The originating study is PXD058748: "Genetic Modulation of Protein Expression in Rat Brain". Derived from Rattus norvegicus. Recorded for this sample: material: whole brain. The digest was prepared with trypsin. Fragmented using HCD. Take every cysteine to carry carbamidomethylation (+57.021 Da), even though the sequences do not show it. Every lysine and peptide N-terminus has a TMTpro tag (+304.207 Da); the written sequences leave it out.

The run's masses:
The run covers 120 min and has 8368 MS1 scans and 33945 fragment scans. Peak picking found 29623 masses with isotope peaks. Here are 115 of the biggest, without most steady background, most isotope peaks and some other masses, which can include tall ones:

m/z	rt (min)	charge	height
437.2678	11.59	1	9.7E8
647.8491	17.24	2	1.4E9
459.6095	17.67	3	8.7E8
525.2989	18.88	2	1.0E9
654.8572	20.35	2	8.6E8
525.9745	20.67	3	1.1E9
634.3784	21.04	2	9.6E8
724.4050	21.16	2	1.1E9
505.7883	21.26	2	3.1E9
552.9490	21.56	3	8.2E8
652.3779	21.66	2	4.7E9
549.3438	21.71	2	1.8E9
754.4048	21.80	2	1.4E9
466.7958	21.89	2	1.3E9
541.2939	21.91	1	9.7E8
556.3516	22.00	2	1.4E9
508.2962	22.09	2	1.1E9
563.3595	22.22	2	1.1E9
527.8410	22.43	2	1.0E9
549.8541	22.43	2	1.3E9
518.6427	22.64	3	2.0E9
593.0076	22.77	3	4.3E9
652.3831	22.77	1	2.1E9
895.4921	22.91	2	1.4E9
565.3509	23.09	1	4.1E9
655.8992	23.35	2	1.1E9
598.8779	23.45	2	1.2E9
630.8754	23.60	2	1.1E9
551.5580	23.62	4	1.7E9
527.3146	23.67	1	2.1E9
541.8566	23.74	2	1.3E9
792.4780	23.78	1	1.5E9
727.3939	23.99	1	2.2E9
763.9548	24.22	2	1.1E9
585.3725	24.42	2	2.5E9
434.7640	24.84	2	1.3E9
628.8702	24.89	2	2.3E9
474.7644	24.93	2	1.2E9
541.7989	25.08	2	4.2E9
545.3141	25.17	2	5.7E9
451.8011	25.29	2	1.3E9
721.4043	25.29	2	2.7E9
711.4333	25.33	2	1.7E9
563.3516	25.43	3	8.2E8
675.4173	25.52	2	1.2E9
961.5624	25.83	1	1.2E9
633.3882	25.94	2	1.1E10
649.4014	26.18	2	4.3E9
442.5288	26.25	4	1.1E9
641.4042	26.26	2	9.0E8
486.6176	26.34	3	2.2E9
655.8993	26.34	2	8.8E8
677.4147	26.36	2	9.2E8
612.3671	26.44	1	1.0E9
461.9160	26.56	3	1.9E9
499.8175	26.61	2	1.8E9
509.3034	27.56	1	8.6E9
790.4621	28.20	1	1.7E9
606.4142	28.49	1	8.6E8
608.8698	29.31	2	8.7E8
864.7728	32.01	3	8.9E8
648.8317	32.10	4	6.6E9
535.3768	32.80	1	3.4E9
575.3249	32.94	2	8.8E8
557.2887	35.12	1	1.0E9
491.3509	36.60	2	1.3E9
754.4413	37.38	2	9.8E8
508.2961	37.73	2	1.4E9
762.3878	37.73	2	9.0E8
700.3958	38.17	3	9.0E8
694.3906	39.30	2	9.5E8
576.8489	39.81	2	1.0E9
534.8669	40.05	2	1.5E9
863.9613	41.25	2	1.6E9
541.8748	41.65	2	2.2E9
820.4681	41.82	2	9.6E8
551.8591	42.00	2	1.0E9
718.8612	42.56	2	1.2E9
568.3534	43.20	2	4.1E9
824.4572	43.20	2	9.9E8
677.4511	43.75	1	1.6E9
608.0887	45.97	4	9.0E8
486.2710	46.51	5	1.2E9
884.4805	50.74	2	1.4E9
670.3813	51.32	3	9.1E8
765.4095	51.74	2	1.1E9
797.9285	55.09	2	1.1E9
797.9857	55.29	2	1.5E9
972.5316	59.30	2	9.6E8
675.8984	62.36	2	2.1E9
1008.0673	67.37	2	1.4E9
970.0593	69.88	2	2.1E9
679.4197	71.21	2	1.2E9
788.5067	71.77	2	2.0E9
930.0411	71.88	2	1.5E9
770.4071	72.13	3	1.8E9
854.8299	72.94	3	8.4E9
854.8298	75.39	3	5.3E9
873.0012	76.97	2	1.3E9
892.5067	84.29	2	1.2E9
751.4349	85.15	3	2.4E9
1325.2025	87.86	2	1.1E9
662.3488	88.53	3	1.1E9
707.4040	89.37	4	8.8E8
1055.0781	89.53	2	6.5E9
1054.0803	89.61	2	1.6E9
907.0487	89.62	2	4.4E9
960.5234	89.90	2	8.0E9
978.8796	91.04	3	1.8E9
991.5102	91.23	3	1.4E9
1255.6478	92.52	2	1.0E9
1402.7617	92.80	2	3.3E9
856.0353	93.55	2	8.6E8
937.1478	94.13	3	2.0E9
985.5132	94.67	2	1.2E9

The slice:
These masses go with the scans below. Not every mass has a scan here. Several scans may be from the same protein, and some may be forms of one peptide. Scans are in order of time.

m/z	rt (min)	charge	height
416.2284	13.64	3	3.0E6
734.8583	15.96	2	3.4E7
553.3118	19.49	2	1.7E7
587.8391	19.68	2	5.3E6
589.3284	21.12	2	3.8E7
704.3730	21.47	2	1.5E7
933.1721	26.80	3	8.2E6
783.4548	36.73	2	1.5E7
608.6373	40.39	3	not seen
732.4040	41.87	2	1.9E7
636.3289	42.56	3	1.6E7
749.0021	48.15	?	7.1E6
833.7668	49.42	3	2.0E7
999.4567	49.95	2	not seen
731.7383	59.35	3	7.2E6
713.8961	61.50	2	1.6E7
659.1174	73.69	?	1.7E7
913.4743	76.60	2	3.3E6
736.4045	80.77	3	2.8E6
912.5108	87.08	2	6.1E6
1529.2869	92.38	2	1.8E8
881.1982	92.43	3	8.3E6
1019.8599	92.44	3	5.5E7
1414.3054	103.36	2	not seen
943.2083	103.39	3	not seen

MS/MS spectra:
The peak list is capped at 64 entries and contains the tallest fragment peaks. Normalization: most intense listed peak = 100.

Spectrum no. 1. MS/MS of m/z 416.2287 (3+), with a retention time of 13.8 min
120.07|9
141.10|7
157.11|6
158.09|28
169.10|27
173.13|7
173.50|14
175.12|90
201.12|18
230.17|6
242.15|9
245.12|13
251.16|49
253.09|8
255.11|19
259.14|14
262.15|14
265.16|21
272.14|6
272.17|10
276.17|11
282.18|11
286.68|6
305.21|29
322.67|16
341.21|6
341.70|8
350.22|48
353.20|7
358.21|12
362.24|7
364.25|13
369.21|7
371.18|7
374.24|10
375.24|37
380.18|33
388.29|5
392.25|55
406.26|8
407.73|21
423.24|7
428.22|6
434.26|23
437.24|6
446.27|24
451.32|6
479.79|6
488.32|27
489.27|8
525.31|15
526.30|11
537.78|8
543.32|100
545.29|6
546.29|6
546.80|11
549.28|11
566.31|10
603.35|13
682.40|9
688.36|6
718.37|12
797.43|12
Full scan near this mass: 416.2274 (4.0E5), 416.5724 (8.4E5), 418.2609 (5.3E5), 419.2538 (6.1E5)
Putative IDs: {"SHDDIVTR": "99%"}
Source protein: Histone acetyltransferase KAT5 (Kat5, Q99MK2)
Identified fragments: 157.11 -> y1-18, 158.09 -> y1-17, 175.12 -> y1, 259.14 -> y2-17, 265.16 -> b2^2+, 276.17 -> y2, 305.21 -> cleaved tag, 322.67 -> b3^2+, 358.21 -> y3-17, 364.25 -> a1, 371.18 -> b4-18^2+, 375.24 -> y3, 380.18 -> b4^2+, 392.25 -> b1, 428.22 -> y7^2+, 488.32 -> y4, 603.35 -> y5, 718.37 -> y6

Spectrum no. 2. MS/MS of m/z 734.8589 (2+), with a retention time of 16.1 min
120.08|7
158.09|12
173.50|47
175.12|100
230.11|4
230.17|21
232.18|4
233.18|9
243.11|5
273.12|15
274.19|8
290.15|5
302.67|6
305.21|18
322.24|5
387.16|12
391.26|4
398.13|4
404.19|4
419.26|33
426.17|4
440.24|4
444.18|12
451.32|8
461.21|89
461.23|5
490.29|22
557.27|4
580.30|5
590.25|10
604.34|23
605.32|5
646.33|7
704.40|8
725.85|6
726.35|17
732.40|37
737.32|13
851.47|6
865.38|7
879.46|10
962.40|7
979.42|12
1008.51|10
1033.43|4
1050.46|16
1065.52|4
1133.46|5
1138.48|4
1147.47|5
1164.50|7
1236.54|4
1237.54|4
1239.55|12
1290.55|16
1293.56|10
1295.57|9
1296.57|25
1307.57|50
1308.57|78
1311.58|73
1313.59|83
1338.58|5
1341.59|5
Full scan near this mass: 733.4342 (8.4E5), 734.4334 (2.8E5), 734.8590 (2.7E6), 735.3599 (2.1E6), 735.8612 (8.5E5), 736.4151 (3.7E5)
Putative IDs: {"NANQFEGNDR": "99%"}
Source protein: Glutamate receptor 1 (Gria1, P19490)
Identified fragments: 120.08 -> F immonium, 158.09 -> y1-17, 175.12 -> y1, 243.11 -> int. NQ, 273.12 -> y2-17, 290.15 -> y2, 305.21 -> cleaved tag, 387.16 -> y3-17, 391.26 -> a1, 404.19 -> y3, 419.26 -> b1, 444.18 -> y4-17, 461.21 -> y4, 490.29 -> b2, 590.25 -> y5, 604.34 -> b3, 704.40 -> a4, 725.85 -> p-18^2+, 726.35 -> p-17^2+, 732.40 -> b4, 737.32 -> y6, 851.47 -> a5, 865.38 -> y7, 879.46 -> b5, 962.40 -> y8-17, 979.42 -> y8, 1008.51 -> b6, 1033.43 -> y9-17, 1050.46 -> y9, 1065.52 -> b7

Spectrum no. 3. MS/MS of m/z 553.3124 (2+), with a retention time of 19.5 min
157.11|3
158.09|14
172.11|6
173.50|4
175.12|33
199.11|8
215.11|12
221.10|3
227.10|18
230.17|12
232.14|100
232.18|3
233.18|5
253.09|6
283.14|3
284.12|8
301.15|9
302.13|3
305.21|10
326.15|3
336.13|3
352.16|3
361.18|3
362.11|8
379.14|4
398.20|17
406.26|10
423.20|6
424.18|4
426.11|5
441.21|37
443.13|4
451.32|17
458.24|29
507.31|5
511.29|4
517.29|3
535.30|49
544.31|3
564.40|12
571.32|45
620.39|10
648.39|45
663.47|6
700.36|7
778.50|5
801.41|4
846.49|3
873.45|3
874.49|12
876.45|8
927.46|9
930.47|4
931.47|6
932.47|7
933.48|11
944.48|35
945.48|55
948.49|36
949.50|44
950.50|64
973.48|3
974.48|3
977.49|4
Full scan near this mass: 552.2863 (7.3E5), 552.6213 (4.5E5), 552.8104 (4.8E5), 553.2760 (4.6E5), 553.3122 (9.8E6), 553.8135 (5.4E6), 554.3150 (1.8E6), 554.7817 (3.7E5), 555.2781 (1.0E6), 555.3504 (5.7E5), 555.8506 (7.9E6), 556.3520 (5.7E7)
Putative IDs: {"TELPEGR": "99%"}
Source protein: Calpain-5 (Capn5, G3V7U6)
Identified fragments: 157.11 -> y1-18, 158.09 -> y1-17, 175.12 -> y1, 199.11 -> int. PE-28, 215.11 -> y2-17, 227.10 -> int. PE, 232.14 -> y2, 284.12 -> int. PEG, 305.21 -> cleaved tag, 361.18 -> y3, 406.26 -> b1, 441.21 -> y4-17, 458.24 -> y4, 507.31 -> a2, 517.29 -> b2-18, 535.30 -> b2, 544.31 -> p-18^2+, 571.32 -> y5, 620.39 -> a3, 648.39 -> b3, 700.36 -> y6, 846.49 -> a5, 874.49 -> b5

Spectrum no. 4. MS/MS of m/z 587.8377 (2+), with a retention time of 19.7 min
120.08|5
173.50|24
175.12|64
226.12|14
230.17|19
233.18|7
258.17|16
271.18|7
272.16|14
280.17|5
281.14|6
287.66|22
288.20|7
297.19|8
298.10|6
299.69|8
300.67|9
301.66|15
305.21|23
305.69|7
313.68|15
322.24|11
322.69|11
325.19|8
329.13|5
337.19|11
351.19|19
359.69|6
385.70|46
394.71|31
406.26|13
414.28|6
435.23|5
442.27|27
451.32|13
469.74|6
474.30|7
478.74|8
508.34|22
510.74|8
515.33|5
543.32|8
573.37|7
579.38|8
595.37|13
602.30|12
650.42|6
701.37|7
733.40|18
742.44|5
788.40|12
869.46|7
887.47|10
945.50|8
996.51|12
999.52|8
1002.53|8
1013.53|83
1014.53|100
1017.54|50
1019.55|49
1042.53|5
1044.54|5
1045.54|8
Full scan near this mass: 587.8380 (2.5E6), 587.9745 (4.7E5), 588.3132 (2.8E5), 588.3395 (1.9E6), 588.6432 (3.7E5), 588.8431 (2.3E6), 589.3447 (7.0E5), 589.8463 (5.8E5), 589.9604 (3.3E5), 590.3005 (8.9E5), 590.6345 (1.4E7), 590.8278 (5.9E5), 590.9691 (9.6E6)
Putative IDs: {"HCVSVLR": "98%"}
Source protein: Lethal(2) giant larvae protein homolog 1 (Llgl1, Q8K4K5)
Identified fragments: 175.12 -> y1, 271.18 -> y2-17, 288.20 -> y2, 305.21 -> cleaved tag, 385.70 -> b4-18^2+, 394.71 -> b4^2+, 414.28 -> a1, 435.23 -> b5-18^2+, 442.27 -> b1, 474.30 -> y4, 573.37 -> y5, 602.30 -> b2, 701.37 -> b3, 733.40 -> y6, 788.40 -> b4, 869.46 -> b5-18, 887.47 -> b5

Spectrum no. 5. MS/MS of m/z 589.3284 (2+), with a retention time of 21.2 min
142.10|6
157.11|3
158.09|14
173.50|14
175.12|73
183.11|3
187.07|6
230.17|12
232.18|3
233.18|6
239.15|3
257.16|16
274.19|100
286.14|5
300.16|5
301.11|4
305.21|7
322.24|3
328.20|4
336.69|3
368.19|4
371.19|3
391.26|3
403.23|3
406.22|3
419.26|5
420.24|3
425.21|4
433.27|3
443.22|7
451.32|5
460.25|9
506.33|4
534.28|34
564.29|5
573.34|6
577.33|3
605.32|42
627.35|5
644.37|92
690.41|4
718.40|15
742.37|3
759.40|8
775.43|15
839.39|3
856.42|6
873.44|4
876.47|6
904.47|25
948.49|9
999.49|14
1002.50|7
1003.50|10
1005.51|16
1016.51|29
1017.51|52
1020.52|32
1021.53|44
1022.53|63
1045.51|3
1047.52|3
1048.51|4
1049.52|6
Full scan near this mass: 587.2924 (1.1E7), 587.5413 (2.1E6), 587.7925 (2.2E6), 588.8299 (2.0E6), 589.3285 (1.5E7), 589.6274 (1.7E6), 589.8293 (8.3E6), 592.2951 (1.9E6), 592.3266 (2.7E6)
Putative IDs: {"NDAIGEVR": "99%"}
Source protein: Synaptotagmin-5 (Syt5, P47861)
Identified fragments: 157.11 -> y1-18, 158.09 -> y1-17, 175.12 -> y1, 187.07 -> int. DA, 257.16 -> y2-17, 274.19 -> y2, 286.14 -> int. GEV, 300.16 -> int. DAI, 305.21 -> cleaved tag, 371.19 -> int. AIGE, 391.26 -> a1, 403.23 -> y3, 419.26 -> b1, 443.22 -> y4-17, 460.25 -> y4, 534.28 -> b2, 573.34 -> y5, 577.33 -> a3, 605.32 -> b3, 627.35 -> y6-17, 644.37 -> y6, 690.41 -> a4, 718.40 -> b4, 742.37 -> y7-17, 759.40 -> y7, 775.43 -> b5, 876.47 -> a6, 904.47 -> b6

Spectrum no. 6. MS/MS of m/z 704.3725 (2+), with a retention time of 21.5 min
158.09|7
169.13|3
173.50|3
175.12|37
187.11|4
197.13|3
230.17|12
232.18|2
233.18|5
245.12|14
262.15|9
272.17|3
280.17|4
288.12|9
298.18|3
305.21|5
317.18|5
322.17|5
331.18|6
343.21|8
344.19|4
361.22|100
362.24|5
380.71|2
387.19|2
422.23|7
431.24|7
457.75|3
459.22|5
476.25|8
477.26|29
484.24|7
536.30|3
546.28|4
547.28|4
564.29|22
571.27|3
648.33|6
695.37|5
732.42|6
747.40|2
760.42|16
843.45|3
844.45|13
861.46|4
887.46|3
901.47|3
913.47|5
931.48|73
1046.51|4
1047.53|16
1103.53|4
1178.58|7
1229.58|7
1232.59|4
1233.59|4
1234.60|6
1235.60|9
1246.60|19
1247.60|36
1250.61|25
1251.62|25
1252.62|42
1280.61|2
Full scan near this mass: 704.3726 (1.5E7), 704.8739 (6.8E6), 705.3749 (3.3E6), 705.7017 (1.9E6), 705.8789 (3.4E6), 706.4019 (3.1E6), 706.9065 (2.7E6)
Putative IDs: {"GDSPVTADVSR": "99%"}
Source protein: Stromal interaction molecule 2 (Stim2, A0A8I6A6S4)
Identified fragments: 158.09 -> y1-17, 169.13 -> int. PV-28, 175.12 -> y1, 187.11 -> int. VS, 197.13 -> int. PV, 245.12 -> y2-17, 262.15 -> y2, 280.17 -> int. PVT-18, 288.12 -> int. TAD, 298.18 -> int. PVT, 305.21 -> cleaved tag, 343.21 -> y3-18, 344.19 -> y3-17, 361.22 -> y3, 362.24 -> b1, 387.19 -> int. VTAD, 459.22 -> y4-17, 476.25 -> y4, 477.26 -> b2, 484.24 -> int. PVTAD, 536.30 -> a3, 546.28 -> b3-18, 547.28 -> y5, 564.29 -> b3, 648.33 -> y6, 695.37 -> p-18^2+, 732.42 -> a5, 747.40 -> y7, 760.42 -> b5, 843.45 -> b6-18, 844.45 -> y8, 861.46 -> b6, 913.47 -> y9-18, 931.48 -> y9, 1046.51 -> y10, 1047.53 -> b8

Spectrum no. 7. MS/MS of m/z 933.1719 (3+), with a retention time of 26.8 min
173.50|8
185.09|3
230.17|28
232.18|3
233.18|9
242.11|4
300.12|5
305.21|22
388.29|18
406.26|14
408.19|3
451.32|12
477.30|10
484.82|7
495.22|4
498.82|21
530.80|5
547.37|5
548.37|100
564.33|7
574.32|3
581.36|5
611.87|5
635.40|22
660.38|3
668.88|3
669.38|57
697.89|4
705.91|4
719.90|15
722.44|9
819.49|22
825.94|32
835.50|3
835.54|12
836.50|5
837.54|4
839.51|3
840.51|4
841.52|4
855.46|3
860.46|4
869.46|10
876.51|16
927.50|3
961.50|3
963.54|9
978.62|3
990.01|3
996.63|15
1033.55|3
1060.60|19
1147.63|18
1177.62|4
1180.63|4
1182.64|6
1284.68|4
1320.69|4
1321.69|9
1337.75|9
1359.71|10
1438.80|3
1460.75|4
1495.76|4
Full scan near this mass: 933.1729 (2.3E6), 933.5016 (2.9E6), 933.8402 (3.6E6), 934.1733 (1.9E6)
Putative IDs: {"TASKPEDTPDSPSGPSSPK": "99%"}
Source protein: Capping protein regulator and myosin 1 linker 1 (Carmil1, A0A8I6A2B1)
Identified fragments: 185.09 -> int. SP, 242.11 -> int. PSG, 300.12 -> int. PDS, 305.21 -> cleaved tag, 406.26 -> b1, 451.32 -> y1, 477.30 -> b2, 498.82 -> b4^2+, 530.80 -> y8^2+, 548.37 -> y2, 564.33 -> b3, 574.32 -> y9^2+, 611.87 -> b6^2+, 635.40 -> y3, 660.38 -> b7-18^2+, 669.38 -> b7^2+, 719.90 -> b8^2+, 722.44 -> y4, 819.49 -> y5, 825.94 -> b10^2+, 860.46 -> b11-18^2+, 869.46 -> b11^2+, 876.51 -> y6, 927.50 -> p-17^3+, 961.50 -> b13^2+, 963.54 -> y7, 978.62 -> b4-18, 990.01 -> b14^2+, 996.63 -> b4, 1060.60 -> y8, 1147.63 -> y9, 1337.75 -> b7, 1359.71 -> y11, 1438.80 -> b8, 1460.75 -> y12

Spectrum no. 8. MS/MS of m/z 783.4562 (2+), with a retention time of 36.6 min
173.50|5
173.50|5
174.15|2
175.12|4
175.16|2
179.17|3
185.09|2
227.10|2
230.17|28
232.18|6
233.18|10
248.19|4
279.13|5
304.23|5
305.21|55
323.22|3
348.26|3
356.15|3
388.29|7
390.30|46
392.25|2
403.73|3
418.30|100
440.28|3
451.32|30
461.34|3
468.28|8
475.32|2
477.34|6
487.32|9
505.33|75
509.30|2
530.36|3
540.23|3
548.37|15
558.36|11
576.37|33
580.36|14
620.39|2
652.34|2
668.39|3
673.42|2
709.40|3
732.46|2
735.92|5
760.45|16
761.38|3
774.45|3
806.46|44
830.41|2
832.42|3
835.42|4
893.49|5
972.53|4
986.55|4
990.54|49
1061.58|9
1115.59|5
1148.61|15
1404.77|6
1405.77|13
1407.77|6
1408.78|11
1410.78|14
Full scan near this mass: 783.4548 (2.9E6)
Putative IDs: {"ISAPSPEEK": "99%"}
Source protein: Cytohesin-3 (Cyth3, P97696)
Identified fragments: 185.09 -> int. PS, 227.10 -> int. PE, 305.21 -> cleaved tag, 356.15 -> int. PEE, 390.30 -> a1, 403.73 -> y4^2+, 418.30 -> b1, 451.32 -> y1, 477.34 -> a2, 487.32 -> b2-18, 505.33 -> b2, 540.23 -> int. PSPEE, 548.37 -> a3, 558.36 -> b3-18, 576.37 -> b3, 580.36 -> y2, 673.42 -> b4, 709.40 -> y3, 732.46 -> a5, 760.45 -> b5, 774.45 -> p-18^2+, 806.46 -> y4, 893.49 -> y5, 972.53 -> y6-18, 986.55 -> b7, 990.54 -> y6, 1061.58 -> y7, 1115.59 -> b8, 1148.61 -> y8

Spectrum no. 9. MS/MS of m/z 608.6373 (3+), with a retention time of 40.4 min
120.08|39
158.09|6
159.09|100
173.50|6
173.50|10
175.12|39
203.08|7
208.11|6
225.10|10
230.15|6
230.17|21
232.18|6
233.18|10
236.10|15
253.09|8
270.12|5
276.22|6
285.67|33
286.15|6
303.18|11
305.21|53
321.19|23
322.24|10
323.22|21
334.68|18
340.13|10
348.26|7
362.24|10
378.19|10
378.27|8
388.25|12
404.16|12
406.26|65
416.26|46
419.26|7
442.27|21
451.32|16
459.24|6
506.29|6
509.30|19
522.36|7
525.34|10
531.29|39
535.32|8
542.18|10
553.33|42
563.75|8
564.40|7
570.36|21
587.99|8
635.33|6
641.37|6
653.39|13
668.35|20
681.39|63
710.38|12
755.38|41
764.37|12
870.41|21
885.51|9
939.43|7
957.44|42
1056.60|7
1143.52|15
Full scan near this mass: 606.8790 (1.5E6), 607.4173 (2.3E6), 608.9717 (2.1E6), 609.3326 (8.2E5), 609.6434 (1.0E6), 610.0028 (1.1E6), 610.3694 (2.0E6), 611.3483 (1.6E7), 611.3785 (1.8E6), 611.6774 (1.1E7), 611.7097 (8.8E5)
Putative IDs: {"TFQWSDSHDIQR": "99%"}
Source protein: Dol-P-Glc:Glc(2)Man(9)GlcNAc(2)-PP-Dol alpha-1,2-glucosyltransferase (Alg10b, O88788)
Identified fragments: 120.08 -> F immonium, 158.09 -> y1-17, 159.09 -> W immonium, 175.12 -> y1, 225.10 -> int. SH, 253.09 -> int. HD, 286.15 -> y2-17, 303.18 -> y2, 305.21 -> cleaved tag, 334.68 -> y5^2+, 340.13 -> int. DSH, 378.19 -> y6^2+, 378.27 -> a1, 406.26 -> b1, 416.26 -> y3, 525.34 -> a2, 531.29 -> y4, 535.32 -> b2-18, 553.33 -> b2, 563.75 -> y9-17^2+, 653.39 -> a3, 668.35 -> y5, 681.39 -> b3, 755.38 -> y6, 870.41 -> y7, 939.43 -> y8-18, 957.44 -> y8, 1143.52 -> y9

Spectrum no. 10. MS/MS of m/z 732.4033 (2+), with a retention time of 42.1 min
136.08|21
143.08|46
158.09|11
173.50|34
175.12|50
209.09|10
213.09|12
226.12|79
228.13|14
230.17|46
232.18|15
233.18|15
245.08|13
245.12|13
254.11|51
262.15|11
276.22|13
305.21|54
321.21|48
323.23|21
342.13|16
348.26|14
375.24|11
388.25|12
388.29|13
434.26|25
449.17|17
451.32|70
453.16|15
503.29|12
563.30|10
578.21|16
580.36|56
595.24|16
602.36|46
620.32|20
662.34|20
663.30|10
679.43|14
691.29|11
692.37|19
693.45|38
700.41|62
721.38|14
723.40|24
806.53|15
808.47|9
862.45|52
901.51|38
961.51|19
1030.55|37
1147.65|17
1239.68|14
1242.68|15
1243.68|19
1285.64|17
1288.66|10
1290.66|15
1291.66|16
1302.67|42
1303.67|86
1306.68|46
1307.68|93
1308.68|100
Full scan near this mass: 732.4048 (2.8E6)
Putative IDs: {"EEGLEVQISR": "99%"}
Source protein: N-terminal EF-hand calcium-binding protein 2 (Necab2, F1LQY6)
Identified fragments: 158.09 -> y1-17, 175.12 -> y1, 245.12 -> y2-17, 262.15 -> y2, 305.21 -> cleaved tag, 375.24 -> y3, 434.26 -> b1, 503.29 -> y4, 563.30 -> b2, 602.36 -> y5, 620.32 -> b3, 723.40 -> p-18^2+, 862.45 -> b5, 901.51 -> y8, 961.51 -> b6, 1030.55 -> y9

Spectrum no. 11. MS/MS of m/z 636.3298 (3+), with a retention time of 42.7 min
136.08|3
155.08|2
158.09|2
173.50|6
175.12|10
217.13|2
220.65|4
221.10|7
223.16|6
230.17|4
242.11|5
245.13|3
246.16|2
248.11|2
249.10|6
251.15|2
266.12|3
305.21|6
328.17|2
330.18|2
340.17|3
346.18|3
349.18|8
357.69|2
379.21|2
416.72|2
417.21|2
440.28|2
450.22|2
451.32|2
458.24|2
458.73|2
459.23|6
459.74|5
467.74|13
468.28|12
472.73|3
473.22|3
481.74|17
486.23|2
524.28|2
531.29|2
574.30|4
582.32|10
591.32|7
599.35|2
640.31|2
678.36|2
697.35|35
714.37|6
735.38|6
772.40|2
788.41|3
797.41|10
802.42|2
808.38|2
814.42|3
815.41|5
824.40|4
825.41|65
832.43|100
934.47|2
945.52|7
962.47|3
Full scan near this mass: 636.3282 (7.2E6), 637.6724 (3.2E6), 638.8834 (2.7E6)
Putative IDs: {"YNDQHIPGSPFTAR": "99%"}
Source protein: Filamin A (Flna, A0A8I5ZV49)
Identified fragments: 136.08 -> Y immonium, 155.08 -> int. PG, 158.09 -> y1-17, 175.12 -> y1, 217.13 -> int. PF-28, 223.16 -> int. HI-28, 242.11 -> int. PGS, 245.13 -> int. PF, 246.16 -> y2, 251.15 -> int. HI, 266.12 -> int. QH, 305.21 -> cleaved tag, 328.17 -> int. PFT-18, 330.18 -> y3-17, 346.18 -> int. PFT, 379.21 -> int. QHI, 416.72 -> y8^2+, 417.21 -> int. PFTA, 440.28 -> a1, 468.28 -> b1, 472.73 -> b5-18^2+, 473.22 -> b5-17^2+, 481.74 -> b5^2+, 486.23 -> int. PGSPF, 574.30 -> y5-17, 582.32 -> b2, 591.32 -> y5, 678.36 -> y6, 697.35 -> b3, 735.38 -> y7, 797.41 -> a4, 808.38 -> b4-17, 814.42 -> y8-18, 815.41 -> y8-17, 825.41 -> b4, 832.43 -> y8, 934.47 -> a5, 945.52 -> y9, 962.47 -> b5

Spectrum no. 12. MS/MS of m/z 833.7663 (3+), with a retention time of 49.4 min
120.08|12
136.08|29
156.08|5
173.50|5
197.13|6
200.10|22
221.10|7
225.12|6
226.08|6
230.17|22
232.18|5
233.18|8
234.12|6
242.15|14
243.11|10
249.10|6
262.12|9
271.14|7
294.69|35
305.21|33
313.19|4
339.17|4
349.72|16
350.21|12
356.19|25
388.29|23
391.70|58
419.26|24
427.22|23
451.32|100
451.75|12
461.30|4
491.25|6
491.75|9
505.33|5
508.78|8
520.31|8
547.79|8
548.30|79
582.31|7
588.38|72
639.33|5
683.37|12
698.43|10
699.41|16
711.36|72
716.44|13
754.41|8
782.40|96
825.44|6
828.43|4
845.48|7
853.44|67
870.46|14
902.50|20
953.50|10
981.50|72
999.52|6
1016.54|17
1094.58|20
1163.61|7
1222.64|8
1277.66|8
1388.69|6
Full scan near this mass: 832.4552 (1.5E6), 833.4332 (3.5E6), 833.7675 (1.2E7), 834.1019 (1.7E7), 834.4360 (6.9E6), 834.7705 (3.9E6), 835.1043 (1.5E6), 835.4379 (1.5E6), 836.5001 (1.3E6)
Putative IDs: {"NEYAAQLQNFNGEQHK": "99%"}
Source protein: Formin-binding protein 1-like (Fnbp1l, Q2HWF0)
Identified fragments: 120.08 -> F immonium, 136.08 -> Y immonium, 200.10 -> int. AQ, 234.12 -> int. NF-28, 242.15 -> int. QL, 243.11 -> int. QN, 262.12 -> int. NF, 271.14 -> int. AAQ, 294.69 -> y2^2+, 305.21 -> cleaved tag, 313.19 -> int. AQL, 350.21 -> y3-17^2+, 419.26 -> b1, 451.32 -> y1, 451.75 -> y5^2+, 508.78 -> y6^2+, 520.31 -> a2, 548.30 -> b2, 582.31 -> y7^2+, 588.38 -> y2, 639.33 -> y8^2+, 683.37 -> a3, 698.43 -> y3-18, 699.41 -> y3-17, 711.36 -> b3, 716.44 -> y3, 754.41 -> a4, 782.40 -> b4, 825.44 -> a5, 845.48 -> y4, 853.44 -> b5, 902.50 -> y5, 953.50 -> a6, 981.50 -> b6, 999.52 -> y6-17, 1016.54 -> y6, 1094.58 -> b7, 1163.61 -> y7, 1222.64 -> b8, 1277.66 -> y8, 1388.69 -> y9-17

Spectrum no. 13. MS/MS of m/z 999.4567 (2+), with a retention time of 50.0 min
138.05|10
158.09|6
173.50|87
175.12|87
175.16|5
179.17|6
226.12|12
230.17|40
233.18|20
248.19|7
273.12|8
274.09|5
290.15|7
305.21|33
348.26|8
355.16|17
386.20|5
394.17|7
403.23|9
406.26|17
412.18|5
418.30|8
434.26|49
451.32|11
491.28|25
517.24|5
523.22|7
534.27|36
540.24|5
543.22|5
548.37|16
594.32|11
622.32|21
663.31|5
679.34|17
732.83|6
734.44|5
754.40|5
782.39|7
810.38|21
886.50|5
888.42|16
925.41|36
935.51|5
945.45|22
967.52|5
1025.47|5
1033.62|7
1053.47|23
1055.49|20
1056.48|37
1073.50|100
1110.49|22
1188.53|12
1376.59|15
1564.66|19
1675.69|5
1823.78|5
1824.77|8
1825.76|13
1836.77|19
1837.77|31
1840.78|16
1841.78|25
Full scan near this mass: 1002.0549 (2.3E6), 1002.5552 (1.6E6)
Putative IDs: {"EGMGMDQGPQEMIDR": "99%"}
Source protein: MAP kinase-activating death domain protein (Madd, O08873)
Identified fragments: 158.09 -> y1-17, 175.12 -> y1, 226.12 -> int. PQ, 273.12 -> y2-17, 290.15 -> y2, 305.21 -> cleaved tag, 355.16 -> int. PQE, 386.20 -> y3-17, 403.23 -> y3, 406.26 -> a1, 412.18 -> int. GPQE, 434.26 -> b1, 491.28 -> b2, 517.24 -> y4-17, 534.27 -> y4, 594.32 -> a3, 622.32 -> b3, 663.31 -> y5, 679.34 -> b4, 782.39 -> a5, 810.38 -> b5, 888.42 -> y7, 925.41 -> b6, 945.45 -> y8, 1025.47 -> a7, 1053.47 -> b7, 1055.49 -> y9-18, 1056.48 -> y9-17, 1073.50 -> y9, 1110.49 -> b8, 1188.53 -> y10, 1376.59 -> y12, 1564.66 -> y14

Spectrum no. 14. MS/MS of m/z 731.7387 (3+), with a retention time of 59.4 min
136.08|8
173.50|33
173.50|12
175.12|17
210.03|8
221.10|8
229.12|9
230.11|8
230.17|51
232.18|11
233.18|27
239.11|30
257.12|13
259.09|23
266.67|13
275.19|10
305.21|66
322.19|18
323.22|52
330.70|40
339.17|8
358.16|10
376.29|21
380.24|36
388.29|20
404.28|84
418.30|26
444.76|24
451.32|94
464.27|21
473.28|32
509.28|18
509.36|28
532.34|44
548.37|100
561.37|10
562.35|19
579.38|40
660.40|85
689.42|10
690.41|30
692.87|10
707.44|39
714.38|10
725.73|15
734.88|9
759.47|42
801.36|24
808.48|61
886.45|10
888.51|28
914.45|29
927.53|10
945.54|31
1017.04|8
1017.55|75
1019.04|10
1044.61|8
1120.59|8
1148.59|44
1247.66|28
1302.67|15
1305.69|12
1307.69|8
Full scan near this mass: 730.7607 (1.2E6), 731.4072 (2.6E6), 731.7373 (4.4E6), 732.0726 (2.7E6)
Putative IDs: {"VQQVEEMVHTQQK isolated at M+1": "90%"}
Source protein: Palmdelphin (Palmd, Q4KM62)
Identified fragments: 221.10 -> int. HT-18, 229.12 -> int. VE, 230.11 -> int. TQ, 239.11 -> int. HT, 257.12 -> int. QQ, 259.09 -> int. EE, 305.21 -> cleaved tag, 358.16 -> int. VEE, 376.29 -> a1, 404.28 -> b1, 451.32 -> y1, 464.27 -> y5-18^2+, 473.28 -> y5^2+, 532.34 -> b2, 561.37 -> y2-18, 562.35 -> y2-17, 579.38 -> y2, 660.40 -> b3, 689.42 -> y3-18, 690.41 -> y3-17, 692.87 -> b9^2+, 707.44 -> y3, 725.73 -> p-17^3+, 759.47 -> b4, 808.48 -> y4, 886.45 -> y12-17^2+, 888.51 -> b5, 927.53 -> y5-18, 945.54 -> y5, 1017.55 -> b6, 1044.61 -> y6, 1120.59 -> a7, 1148.59 -> b7, 1247.66 -> b8

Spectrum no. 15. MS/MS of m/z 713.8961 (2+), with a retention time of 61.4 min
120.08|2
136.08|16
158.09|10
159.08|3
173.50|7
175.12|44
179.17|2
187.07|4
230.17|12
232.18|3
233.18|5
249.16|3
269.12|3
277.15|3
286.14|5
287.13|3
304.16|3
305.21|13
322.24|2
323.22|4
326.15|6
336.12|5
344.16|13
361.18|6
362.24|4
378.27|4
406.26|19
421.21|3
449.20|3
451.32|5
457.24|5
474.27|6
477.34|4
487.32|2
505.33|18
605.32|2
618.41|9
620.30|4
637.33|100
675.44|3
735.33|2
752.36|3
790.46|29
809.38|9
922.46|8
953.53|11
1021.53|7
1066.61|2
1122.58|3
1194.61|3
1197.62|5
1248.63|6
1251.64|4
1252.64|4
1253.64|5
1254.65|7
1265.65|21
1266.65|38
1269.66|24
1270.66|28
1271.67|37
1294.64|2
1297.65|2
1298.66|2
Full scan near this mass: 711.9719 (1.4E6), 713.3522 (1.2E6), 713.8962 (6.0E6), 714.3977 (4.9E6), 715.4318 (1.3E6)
Putative IDs: {"TVIGDYLGER": "99%"}
Source protein: Cytohesin-3 (Cyth3, P97696)
Identified fragments: 136.08 -> Y immonium, 158.09 -> y1-17, 159.08 -> int. GE-28, 175.12 -> y1, 187.07 -> int. GE, 249.16 -> int. YL-28, 277.15 -> int. YL, 286.14 -> int. IGD, 287.13 -> y2-17, 304.16 -> y2, 305.21 -> cleaved tag, 336.12 -> int. GDY, 344.16 -> y3-17, 361.18 -> y3, 378.27 -> a1, 406.26 -> b1, 449.20 -> int. IGDY, 457.24 -> y4-17, 474.27 -> y4, 477.34 -> a2, 487.32 -> b2-18, 505.33 -> b2, 618.41 -> b3, 620.30 -> y5-17, 637.33 -> y5, 675.44 -> b4, 735.33 -> y6-17, 752.36 -> y6, 790.46 -> b5, 809.38 -> y7, 922.46 -> y8, 953.53 -> b6, 1021.53 -> y9, 1066.61 -> b7

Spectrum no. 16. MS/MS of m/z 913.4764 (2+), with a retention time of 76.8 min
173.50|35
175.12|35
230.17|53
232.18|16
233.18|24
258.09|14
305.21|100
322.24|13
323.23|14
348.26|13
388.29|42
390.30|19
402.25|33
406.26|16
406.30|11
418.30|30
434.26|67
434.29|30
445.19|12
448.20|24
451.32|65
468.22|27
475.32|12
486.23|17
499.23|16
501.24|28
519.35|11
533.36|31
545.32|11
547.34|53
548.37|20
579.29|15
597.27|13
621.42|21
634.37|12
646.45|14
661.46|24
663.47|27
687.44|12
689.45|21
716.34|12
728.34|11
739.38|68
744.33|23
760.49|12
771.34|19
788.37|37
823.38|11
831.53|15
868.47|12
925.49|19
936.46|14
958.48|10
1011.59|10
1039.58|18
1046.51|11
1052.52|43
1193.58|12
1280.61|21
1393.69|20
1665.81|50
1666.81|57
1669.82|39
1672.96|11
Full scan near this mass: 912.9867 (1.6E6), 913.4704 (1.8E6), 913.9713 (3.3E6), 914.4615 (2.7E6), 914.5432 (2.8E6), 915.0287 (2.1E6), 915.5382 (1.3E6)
Putative IDs: {"ELSFSGIPCEGGLR": "99%"}
Source protein: TBC1 domain family, member 13 (Tbc1d13, A0ABK0LAM5)
Identified fragments: 175.12 -> y1, 305.21 -> cleaved tag, 402.25 -> y4, 406.26 -> a1, 434.26 -> b1, 519.35 -> a2, 547.34 -> b2, 634.37 -> b3, 771.34 -> y7-17, 788.37 -> y7, 868.47 -> b5, 925.49 -> b6, 958.48 -> y9

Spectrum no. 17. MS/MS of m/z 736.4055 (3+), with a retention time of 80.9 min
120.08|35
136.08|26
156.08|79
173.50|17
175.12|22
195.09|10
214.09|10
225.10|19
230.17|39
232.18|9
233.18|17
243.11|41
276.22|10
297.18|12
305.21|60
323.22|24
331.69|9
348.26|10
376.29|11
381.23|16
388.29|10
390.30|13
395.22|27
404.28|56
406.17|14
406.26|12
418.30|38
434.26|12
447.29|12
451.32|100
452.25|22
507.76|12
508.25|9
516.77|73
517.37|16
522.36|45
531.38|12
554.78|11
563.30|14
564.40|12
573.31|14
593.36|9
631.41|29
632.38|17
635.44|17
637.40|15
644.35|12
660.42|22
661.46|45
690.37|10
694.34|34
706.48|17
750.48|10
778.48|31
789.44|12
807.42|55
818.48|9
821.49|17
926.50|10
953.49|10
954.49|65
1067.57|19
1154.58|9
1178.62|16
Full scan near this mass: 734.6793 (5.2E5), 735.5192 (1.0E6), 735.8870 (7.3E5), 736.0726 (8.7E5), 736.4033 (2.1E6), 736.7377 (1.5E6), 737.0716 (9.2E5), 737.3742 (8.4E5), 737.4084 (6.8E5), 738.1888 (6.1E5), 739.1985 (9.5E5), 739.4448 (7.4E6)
Putative IDs: {"LVNFPMDGHACPLK": "99%"}
Source protein: Gamma-aminobutyric acid receptor subunit alpha-6 (Gabra6, P30191)
Identified fragments: 120.08 -> F immonium, 305.21 -> cleaved tag, 390.30 -> a1, 418.30 -> b1, 451.32 -> y1, 517.37 -> b2, 564.40 -> y2, 631.41 -> b3, 661.46 -> y3, 750.48 -> a4, 778.48 -> b4, 821.49 -> y4, 1178.62 -> b8

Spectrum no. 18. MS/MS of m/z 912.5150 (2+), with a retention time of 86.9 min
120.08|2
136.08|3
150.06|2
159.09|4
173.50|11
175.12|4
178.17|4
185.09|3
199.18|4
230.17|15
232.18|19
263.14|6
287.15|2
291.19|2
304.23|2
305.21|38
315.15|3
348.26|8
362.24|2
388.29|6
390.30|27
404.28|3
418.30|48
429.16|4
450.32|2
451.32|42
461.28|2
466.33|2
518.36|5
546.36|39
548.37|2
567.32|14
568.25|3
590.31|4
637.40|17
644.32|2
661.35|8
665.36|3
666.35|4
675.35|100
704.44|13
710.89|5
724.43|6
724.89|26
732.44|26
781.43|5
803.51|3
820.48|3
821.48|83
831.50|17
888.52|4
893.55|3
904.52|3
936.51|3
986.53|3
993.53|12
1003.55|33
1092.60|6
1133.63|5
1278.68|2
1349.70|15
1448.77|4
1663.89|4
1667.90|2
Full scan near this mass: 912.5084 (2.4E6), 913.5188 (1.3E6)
Putative IDs: {"IQWVGDPSWK": "99%"}
Source protein: Myelin protein P0 (Mpz, P06907)
Identified fragments: 159.09 -> W immonium, 185.09 -> int. PS, 287.15 -> int. QW-28, 305.21 -> cleaved tag, 315.15 -> int. QW, 390.30 -> a1, 418.30 -> b1, 451.32 -> y1, 518.36 -> a2, 546.36 -> b2, 637.40 -> y2, 704.44 -> a3, 724.43 -> y3, 732.44 -> b3, 803.51 -> a4, 821.48 -> y4, 831.50 -> b4, 888.52 -> b5, 936.51 -> y5, 986.53 -> b6-17, 993.53 -> y6, 1003.55 -> b6, 1092.60 -> y7, 1278.68 -> y8

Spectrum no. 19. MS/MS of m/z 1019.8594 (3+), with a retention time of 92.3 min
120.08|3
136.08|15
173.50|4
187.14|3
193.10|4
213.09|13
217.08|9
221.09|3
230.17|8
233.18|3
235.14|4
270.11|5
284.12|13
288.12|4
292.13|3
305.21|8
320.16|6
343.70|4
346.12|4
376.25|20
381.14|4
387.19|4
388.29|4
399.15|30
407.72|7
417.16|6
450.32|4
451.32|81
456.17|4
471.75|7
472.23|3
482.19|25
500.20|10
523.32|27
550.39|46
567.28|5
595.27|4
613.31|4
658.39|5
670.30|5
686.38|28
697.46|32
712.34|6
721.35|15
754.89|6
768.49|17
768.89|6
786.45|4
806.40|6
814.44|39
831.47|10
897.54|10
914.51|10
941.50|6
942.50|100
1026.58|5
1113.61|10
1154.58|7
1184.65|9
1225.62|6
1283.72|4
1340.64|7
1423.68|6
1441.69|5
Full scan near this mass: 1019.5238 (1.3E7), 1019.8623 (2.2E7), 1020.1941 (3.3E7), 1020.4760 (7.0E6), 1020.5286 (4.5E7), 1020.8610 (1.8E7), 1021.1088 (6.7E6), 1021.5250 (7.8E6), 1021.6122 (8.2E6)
Putative IDs: {"AFYQQPDADTIGYVASEEAFVK": "99%"}
Source protein: Clathrin light chain B (Cltb, P08082)
Identified fragments: 120.08 -> F immonium, 136.08 -> Y immonium, 193.10 -> int. GY-28, 213.09 -> int. PD, 217.08 -> int. DT, 221.09 -> int. GY, 270.11 -> int. ADT-18, 284.12 -> int. PDA, 288.12 -> int. ADT, 292.13 -> int. YQ, 305.21 -> cleaved tag, 320.16 -> int. GYV, 346.12 -> int. SEE, 376.25 -> b1, 387.19 -> int. DTIG, 399.15 -> int. PDAD, 417.16 -> int. ASEE, 451.32 -> y1, 500.20 -> int. PDADT, 523.32 -> b2, 550.39 -> y2, 658.39 -> a3, 686.38 -> b3, 697.46 -> y3, 768.49 -> y4, 786.45 -> a4, 814.44 -> b4, 897.54 -> y5, 914.51 -> a5, 942.50 -> b5, 1026.58 -> y6, 1113.61 -> y7, 1154.58 -> b7, 1184.65 -> y8, 1225.62 -> b8, 1283.72 -> y9, 1340.64 -> b9, 1423.68 -> b10-18, 1441.69 -> b10

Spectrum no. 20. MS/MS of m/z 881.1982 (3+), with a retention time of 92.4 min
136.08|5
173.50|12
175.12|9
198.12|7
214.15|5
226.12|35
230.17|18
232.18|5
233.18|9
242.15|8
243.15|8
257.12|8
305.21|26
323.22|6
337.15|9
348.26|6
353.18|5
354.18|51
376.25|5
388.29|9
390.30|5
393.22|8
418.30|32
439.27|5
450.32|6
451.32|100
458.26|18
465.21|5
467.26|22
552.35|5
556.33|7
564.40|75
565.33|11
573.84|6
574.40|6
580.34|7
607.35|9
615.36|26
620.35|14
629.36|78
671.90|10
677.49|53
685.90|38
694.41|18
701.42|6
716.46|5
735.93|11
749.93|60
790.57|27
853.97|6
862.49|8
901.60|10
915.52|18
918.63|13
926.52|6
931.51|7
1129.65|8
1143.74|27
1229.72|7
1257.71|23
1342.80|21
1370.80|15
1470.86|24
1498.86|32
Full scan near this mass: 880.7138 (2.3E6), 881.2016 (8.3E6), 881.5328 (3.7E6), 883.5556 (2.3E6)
Putative IDs: {"LRPEDITQIQPQQLLLK": "99%"}
Source protein: Integrin beta-1 (Itgb1, P49134)
Identified fragments: 198.12 -> int. QP-28, 214.15 -> int. QI-28, 226.12 -> int. QP, 242.15 -> int. QI, 257.12 -> int. QQ, 305.21 -> cleaved tag, 354.18 -> int. QPQ, 390.30 -> a1, 418.30 -> b1, 451.32 -> y1, 458.26 -> b5^2+, 467.26 -> int. QIQP, 556.33 -> b7-18^2+, 564.40 -> y2, 565.33 -> b7^2+, 574.40 -> b2, 580.34 -> int. PQQLL, 620.35 -> b8-18^2+, 629.36 -> b8^2+, 677.49 -> y3, 685.90 -> b9^2+, 749.93 -> b10^2+, 790.57 -> y4, 853.97 -> b12-17^2+, 862.49 -> b12^2+, 901.60 -> y5-17, 915.52 -> b5, 918.63 -> y5, 926.52 -> b13^2+, 1129.65 -> b7, 1143.74 -> y7, 1229.72 -> a8, 1257.71 -> b8, 1342.80 -> a9, 1370.80 -> b9, 1470.86 -> a10, 1498.86 -> b10

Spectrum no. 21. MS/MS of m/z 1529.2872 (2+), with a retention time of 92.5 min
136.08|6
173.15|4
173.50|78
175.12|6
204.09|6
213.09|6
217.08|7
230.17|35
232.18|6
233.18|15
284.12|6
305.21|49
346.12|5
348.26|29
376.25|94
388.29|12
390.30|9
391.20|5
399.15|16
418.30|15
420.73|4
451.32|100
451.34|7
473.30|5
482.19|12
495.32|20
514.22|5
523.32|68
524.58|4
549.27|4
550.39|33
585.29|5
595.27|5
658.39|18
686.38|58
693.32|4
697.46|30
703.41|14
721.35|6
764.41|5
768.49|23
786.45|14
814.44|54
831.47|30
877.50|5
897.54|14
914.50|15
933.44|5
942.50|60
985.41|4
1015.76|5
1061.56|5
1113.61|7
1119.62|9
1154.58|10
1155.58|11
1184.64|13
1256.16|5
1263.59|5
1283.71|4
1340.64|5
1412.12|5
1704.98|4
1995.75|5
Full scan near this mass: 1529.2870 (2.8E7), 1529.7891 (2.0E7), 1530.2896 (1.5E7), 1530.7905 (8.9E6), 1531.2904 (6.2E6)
Same neutral mass as scan 19, at another charge and at about the same time. Shared peaks include scan 19's y1, y2, y3, y4, y5, y7, y8 and y9.
Putative IDs: {"AFYQQPDADTIGYVASEEAFVK": "99%"}
Source protein: Clathrin light chain B (Cltb, P08082)
Identified fragments: 136.08 -> Y immonium, 213.09 -> int. PD, 217.08 -> int. DT, 284.12 -> int. PDA, 305.21 -> cleaved tag, 346.12 -> int. SEE, 348.26 -> a1, 376.25 -> b1, 391.20 -> int. GYVA, 399.15 -> int. PDAD, 451.32 -> y1, 495.32 -> a2, 523.32 -> b2, 550.39 -> y2, 658.39 -> a3, 686.38 -> b3, 697.46 -> y3, 768.49 -> y4, 786.45 -> a4, 814.44 -> b4, 897.54 -> y5, 914.50 -> a5, 942.50 -> b5, 1113.61 -> y7, 1154.58 -> b7, 1155.58 -> b7 iso1, 1184.64 -> y8, 1283.71 -> y9, 1340.64 -> b9

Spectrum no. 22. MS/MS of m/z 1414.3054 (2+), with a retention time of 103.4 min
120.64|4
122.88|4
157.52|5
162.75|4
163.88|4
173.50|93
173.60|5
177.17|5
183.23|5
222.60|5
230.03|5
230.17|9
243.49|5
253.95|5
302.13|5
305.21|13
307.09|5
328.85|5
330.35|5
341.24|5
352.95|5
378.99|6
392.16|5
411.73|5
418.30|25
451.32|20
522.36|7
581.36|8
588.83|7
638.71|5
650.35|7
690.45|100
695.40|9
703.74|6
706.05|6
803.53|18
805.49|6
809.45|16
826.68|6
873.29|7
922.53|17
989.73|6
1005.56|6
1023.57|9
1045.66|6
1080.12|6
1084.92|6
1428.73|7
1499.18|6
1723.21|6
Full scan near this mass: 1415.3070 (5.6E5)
Putative IDs: {"LYNNITFEELGALLEIPAAK": "99%"}
Source protein: COP9 signalosome complex subunit 4 (Cops4, Q68FS2)
Identified fragments: 305.21 -> cleaved tag, 392.16 -> int. YNN, 418.30 -> b1, 451.32 -> y1, 522.36 -> y2, 581.36 -> b2, 690.45 -> y4, 695.40 -> b3, 803.53 -> y5, 809.45 -> b4, 922.53 -> b5, 1005.56 -> b6-18, 1023.57 -> b6, 1045.66 -> y7, 1428.73 -> b9

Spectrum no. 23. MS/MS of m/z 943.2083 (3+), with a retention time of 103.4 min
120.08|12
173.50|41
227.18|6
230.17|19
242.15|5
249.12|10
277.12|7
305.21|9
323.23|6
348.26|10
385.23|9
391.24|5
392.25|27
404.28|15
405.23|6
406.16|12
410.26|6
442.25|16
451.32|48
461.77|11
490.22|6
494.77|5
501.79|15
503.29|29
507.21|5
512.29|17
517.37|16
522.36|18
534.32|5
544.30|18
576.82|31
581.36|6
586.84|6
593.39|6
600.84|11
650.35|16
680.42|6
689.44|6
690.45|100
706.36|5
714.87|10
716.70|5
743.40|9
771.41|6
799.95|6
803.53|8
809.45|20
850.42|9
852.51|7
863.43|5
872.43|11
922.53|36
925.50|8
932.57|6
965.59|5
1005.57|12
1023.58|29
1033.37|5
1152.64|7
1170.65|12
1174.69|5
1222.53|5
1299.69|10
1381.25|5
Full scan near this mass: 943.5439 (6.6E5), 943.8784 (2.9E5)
The same neutral mass as scan 22, in a different charge state and at about the same time. Shared peaks include scan 22's b2, b4, b5, b6, y1, y2, y4 and y5.
Putative IDs: {"LYNNITFEELGALLEIPAAK": "99%"}
Source protein: COP9 signalosome complex subunit 4 (Cops4, Q68FS2)
Identified fragments: 120.08 -> F immonium, 242.15 -> int. LGA, 305.21 -> cleaved tag, 406.16 -> int. FEE, 451.32 -> y1, 507.21 -> int. TFEE, 522.36 -> y2, 581.36 -> b2, 593.39 -> y3, 690.45 -> y4, 803.53 -> y5, 809.45 -> b4, 922.53 -> b5, 932.57 -> y6, 1005.57 -> b6-18, 1023.58 -> b6, 1152.64 -> b7-18, 1170.65 -> b7, 1299.69 -> b8

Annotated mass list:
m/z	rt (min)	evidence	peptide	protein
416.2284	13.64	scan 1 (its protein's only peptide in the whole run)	SHDDIVTR	Kat5 (rests on one peptide)
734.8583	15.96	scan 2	NANQFEGNDR	Gria1
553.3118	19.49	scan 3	TELPEGR	Capn5
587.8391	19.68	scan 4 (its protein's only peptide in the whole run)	HCVSVLR	Llgl1 (rests on one peptide)
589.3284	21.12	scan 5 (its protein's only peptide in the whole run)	NDAIGEVR	Syt5 (rests on one peptide)
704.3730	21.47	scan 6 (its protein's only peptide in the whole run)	GDSPVTADVSR	Stim2 (rests on one peptide)
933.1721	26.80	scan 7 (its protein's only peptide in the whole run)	TASKPEDTPDSPSGPSSPK	Carmil1 (rests on one peptide)
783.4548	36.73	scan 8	ISAPSPEEK	Cyth3
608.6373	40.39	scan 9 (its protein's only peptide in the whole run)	TFQWSDSHDIQR	Alg10b (rests on one peptide)
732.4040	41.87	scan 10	EEGLEVQISR	Necab2
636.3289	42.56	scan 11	YNDQHIPGSPFTAR	Flna
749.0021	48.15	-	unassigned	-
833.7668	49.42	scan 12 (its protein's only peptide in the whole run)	NEYAAQLQNFNGEQHK	Fnbp1l (rests on one peptide)
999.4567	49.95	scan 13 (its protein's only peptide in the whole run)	EGMGMDQGPQEMIDR	Madd (rests on one peptide)
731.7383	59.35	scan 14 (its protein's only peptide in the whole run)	VQQVEEMVHTQQK isolated at M+1	Palmd (rests on one peptide)
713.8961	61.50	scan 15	TVIGDYLGER	Cyth3
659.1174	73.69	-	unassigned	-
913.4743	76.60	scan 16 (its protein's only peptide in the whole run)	ELSFSGIPCEGGLR	Tbc1d13 (rests on one peptide)
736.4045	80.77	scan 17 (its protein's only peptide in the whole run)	LVNFPMDGHACPLK	Gabra6 (rests on one peptide)
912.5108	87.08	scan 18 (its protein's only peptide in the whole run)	IQWVGDPSWK	Mpz (rests on one peptide)
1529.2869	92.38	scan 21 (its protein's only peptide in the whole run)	AFYQQPDADTIGYVASEEAFVK	Cltb (rests on one peptide)
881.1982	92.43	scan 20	LRPEDITQIQPQQLLLK	Itgb1
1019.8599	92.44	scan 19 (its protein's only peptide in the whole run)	AFYQQPDADTIGYVASEEAFVK	Cltb (rests on one peptide)
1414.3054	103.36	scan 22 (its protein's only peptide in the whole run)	LYNNITFEELGALLEIPAAK	Cops4 (rests on one peptide)
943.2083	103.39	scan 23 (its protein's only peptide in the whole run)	LYNNITFEELGALLEIPAAK	Cops4 (rests on one peptide)

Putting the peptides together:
- Scans 8 and 15: 2 peptides of Cytohesin-3 (Cyth3, P97696). These scans cover residues 114-123 and 361-369 of its 400 residues.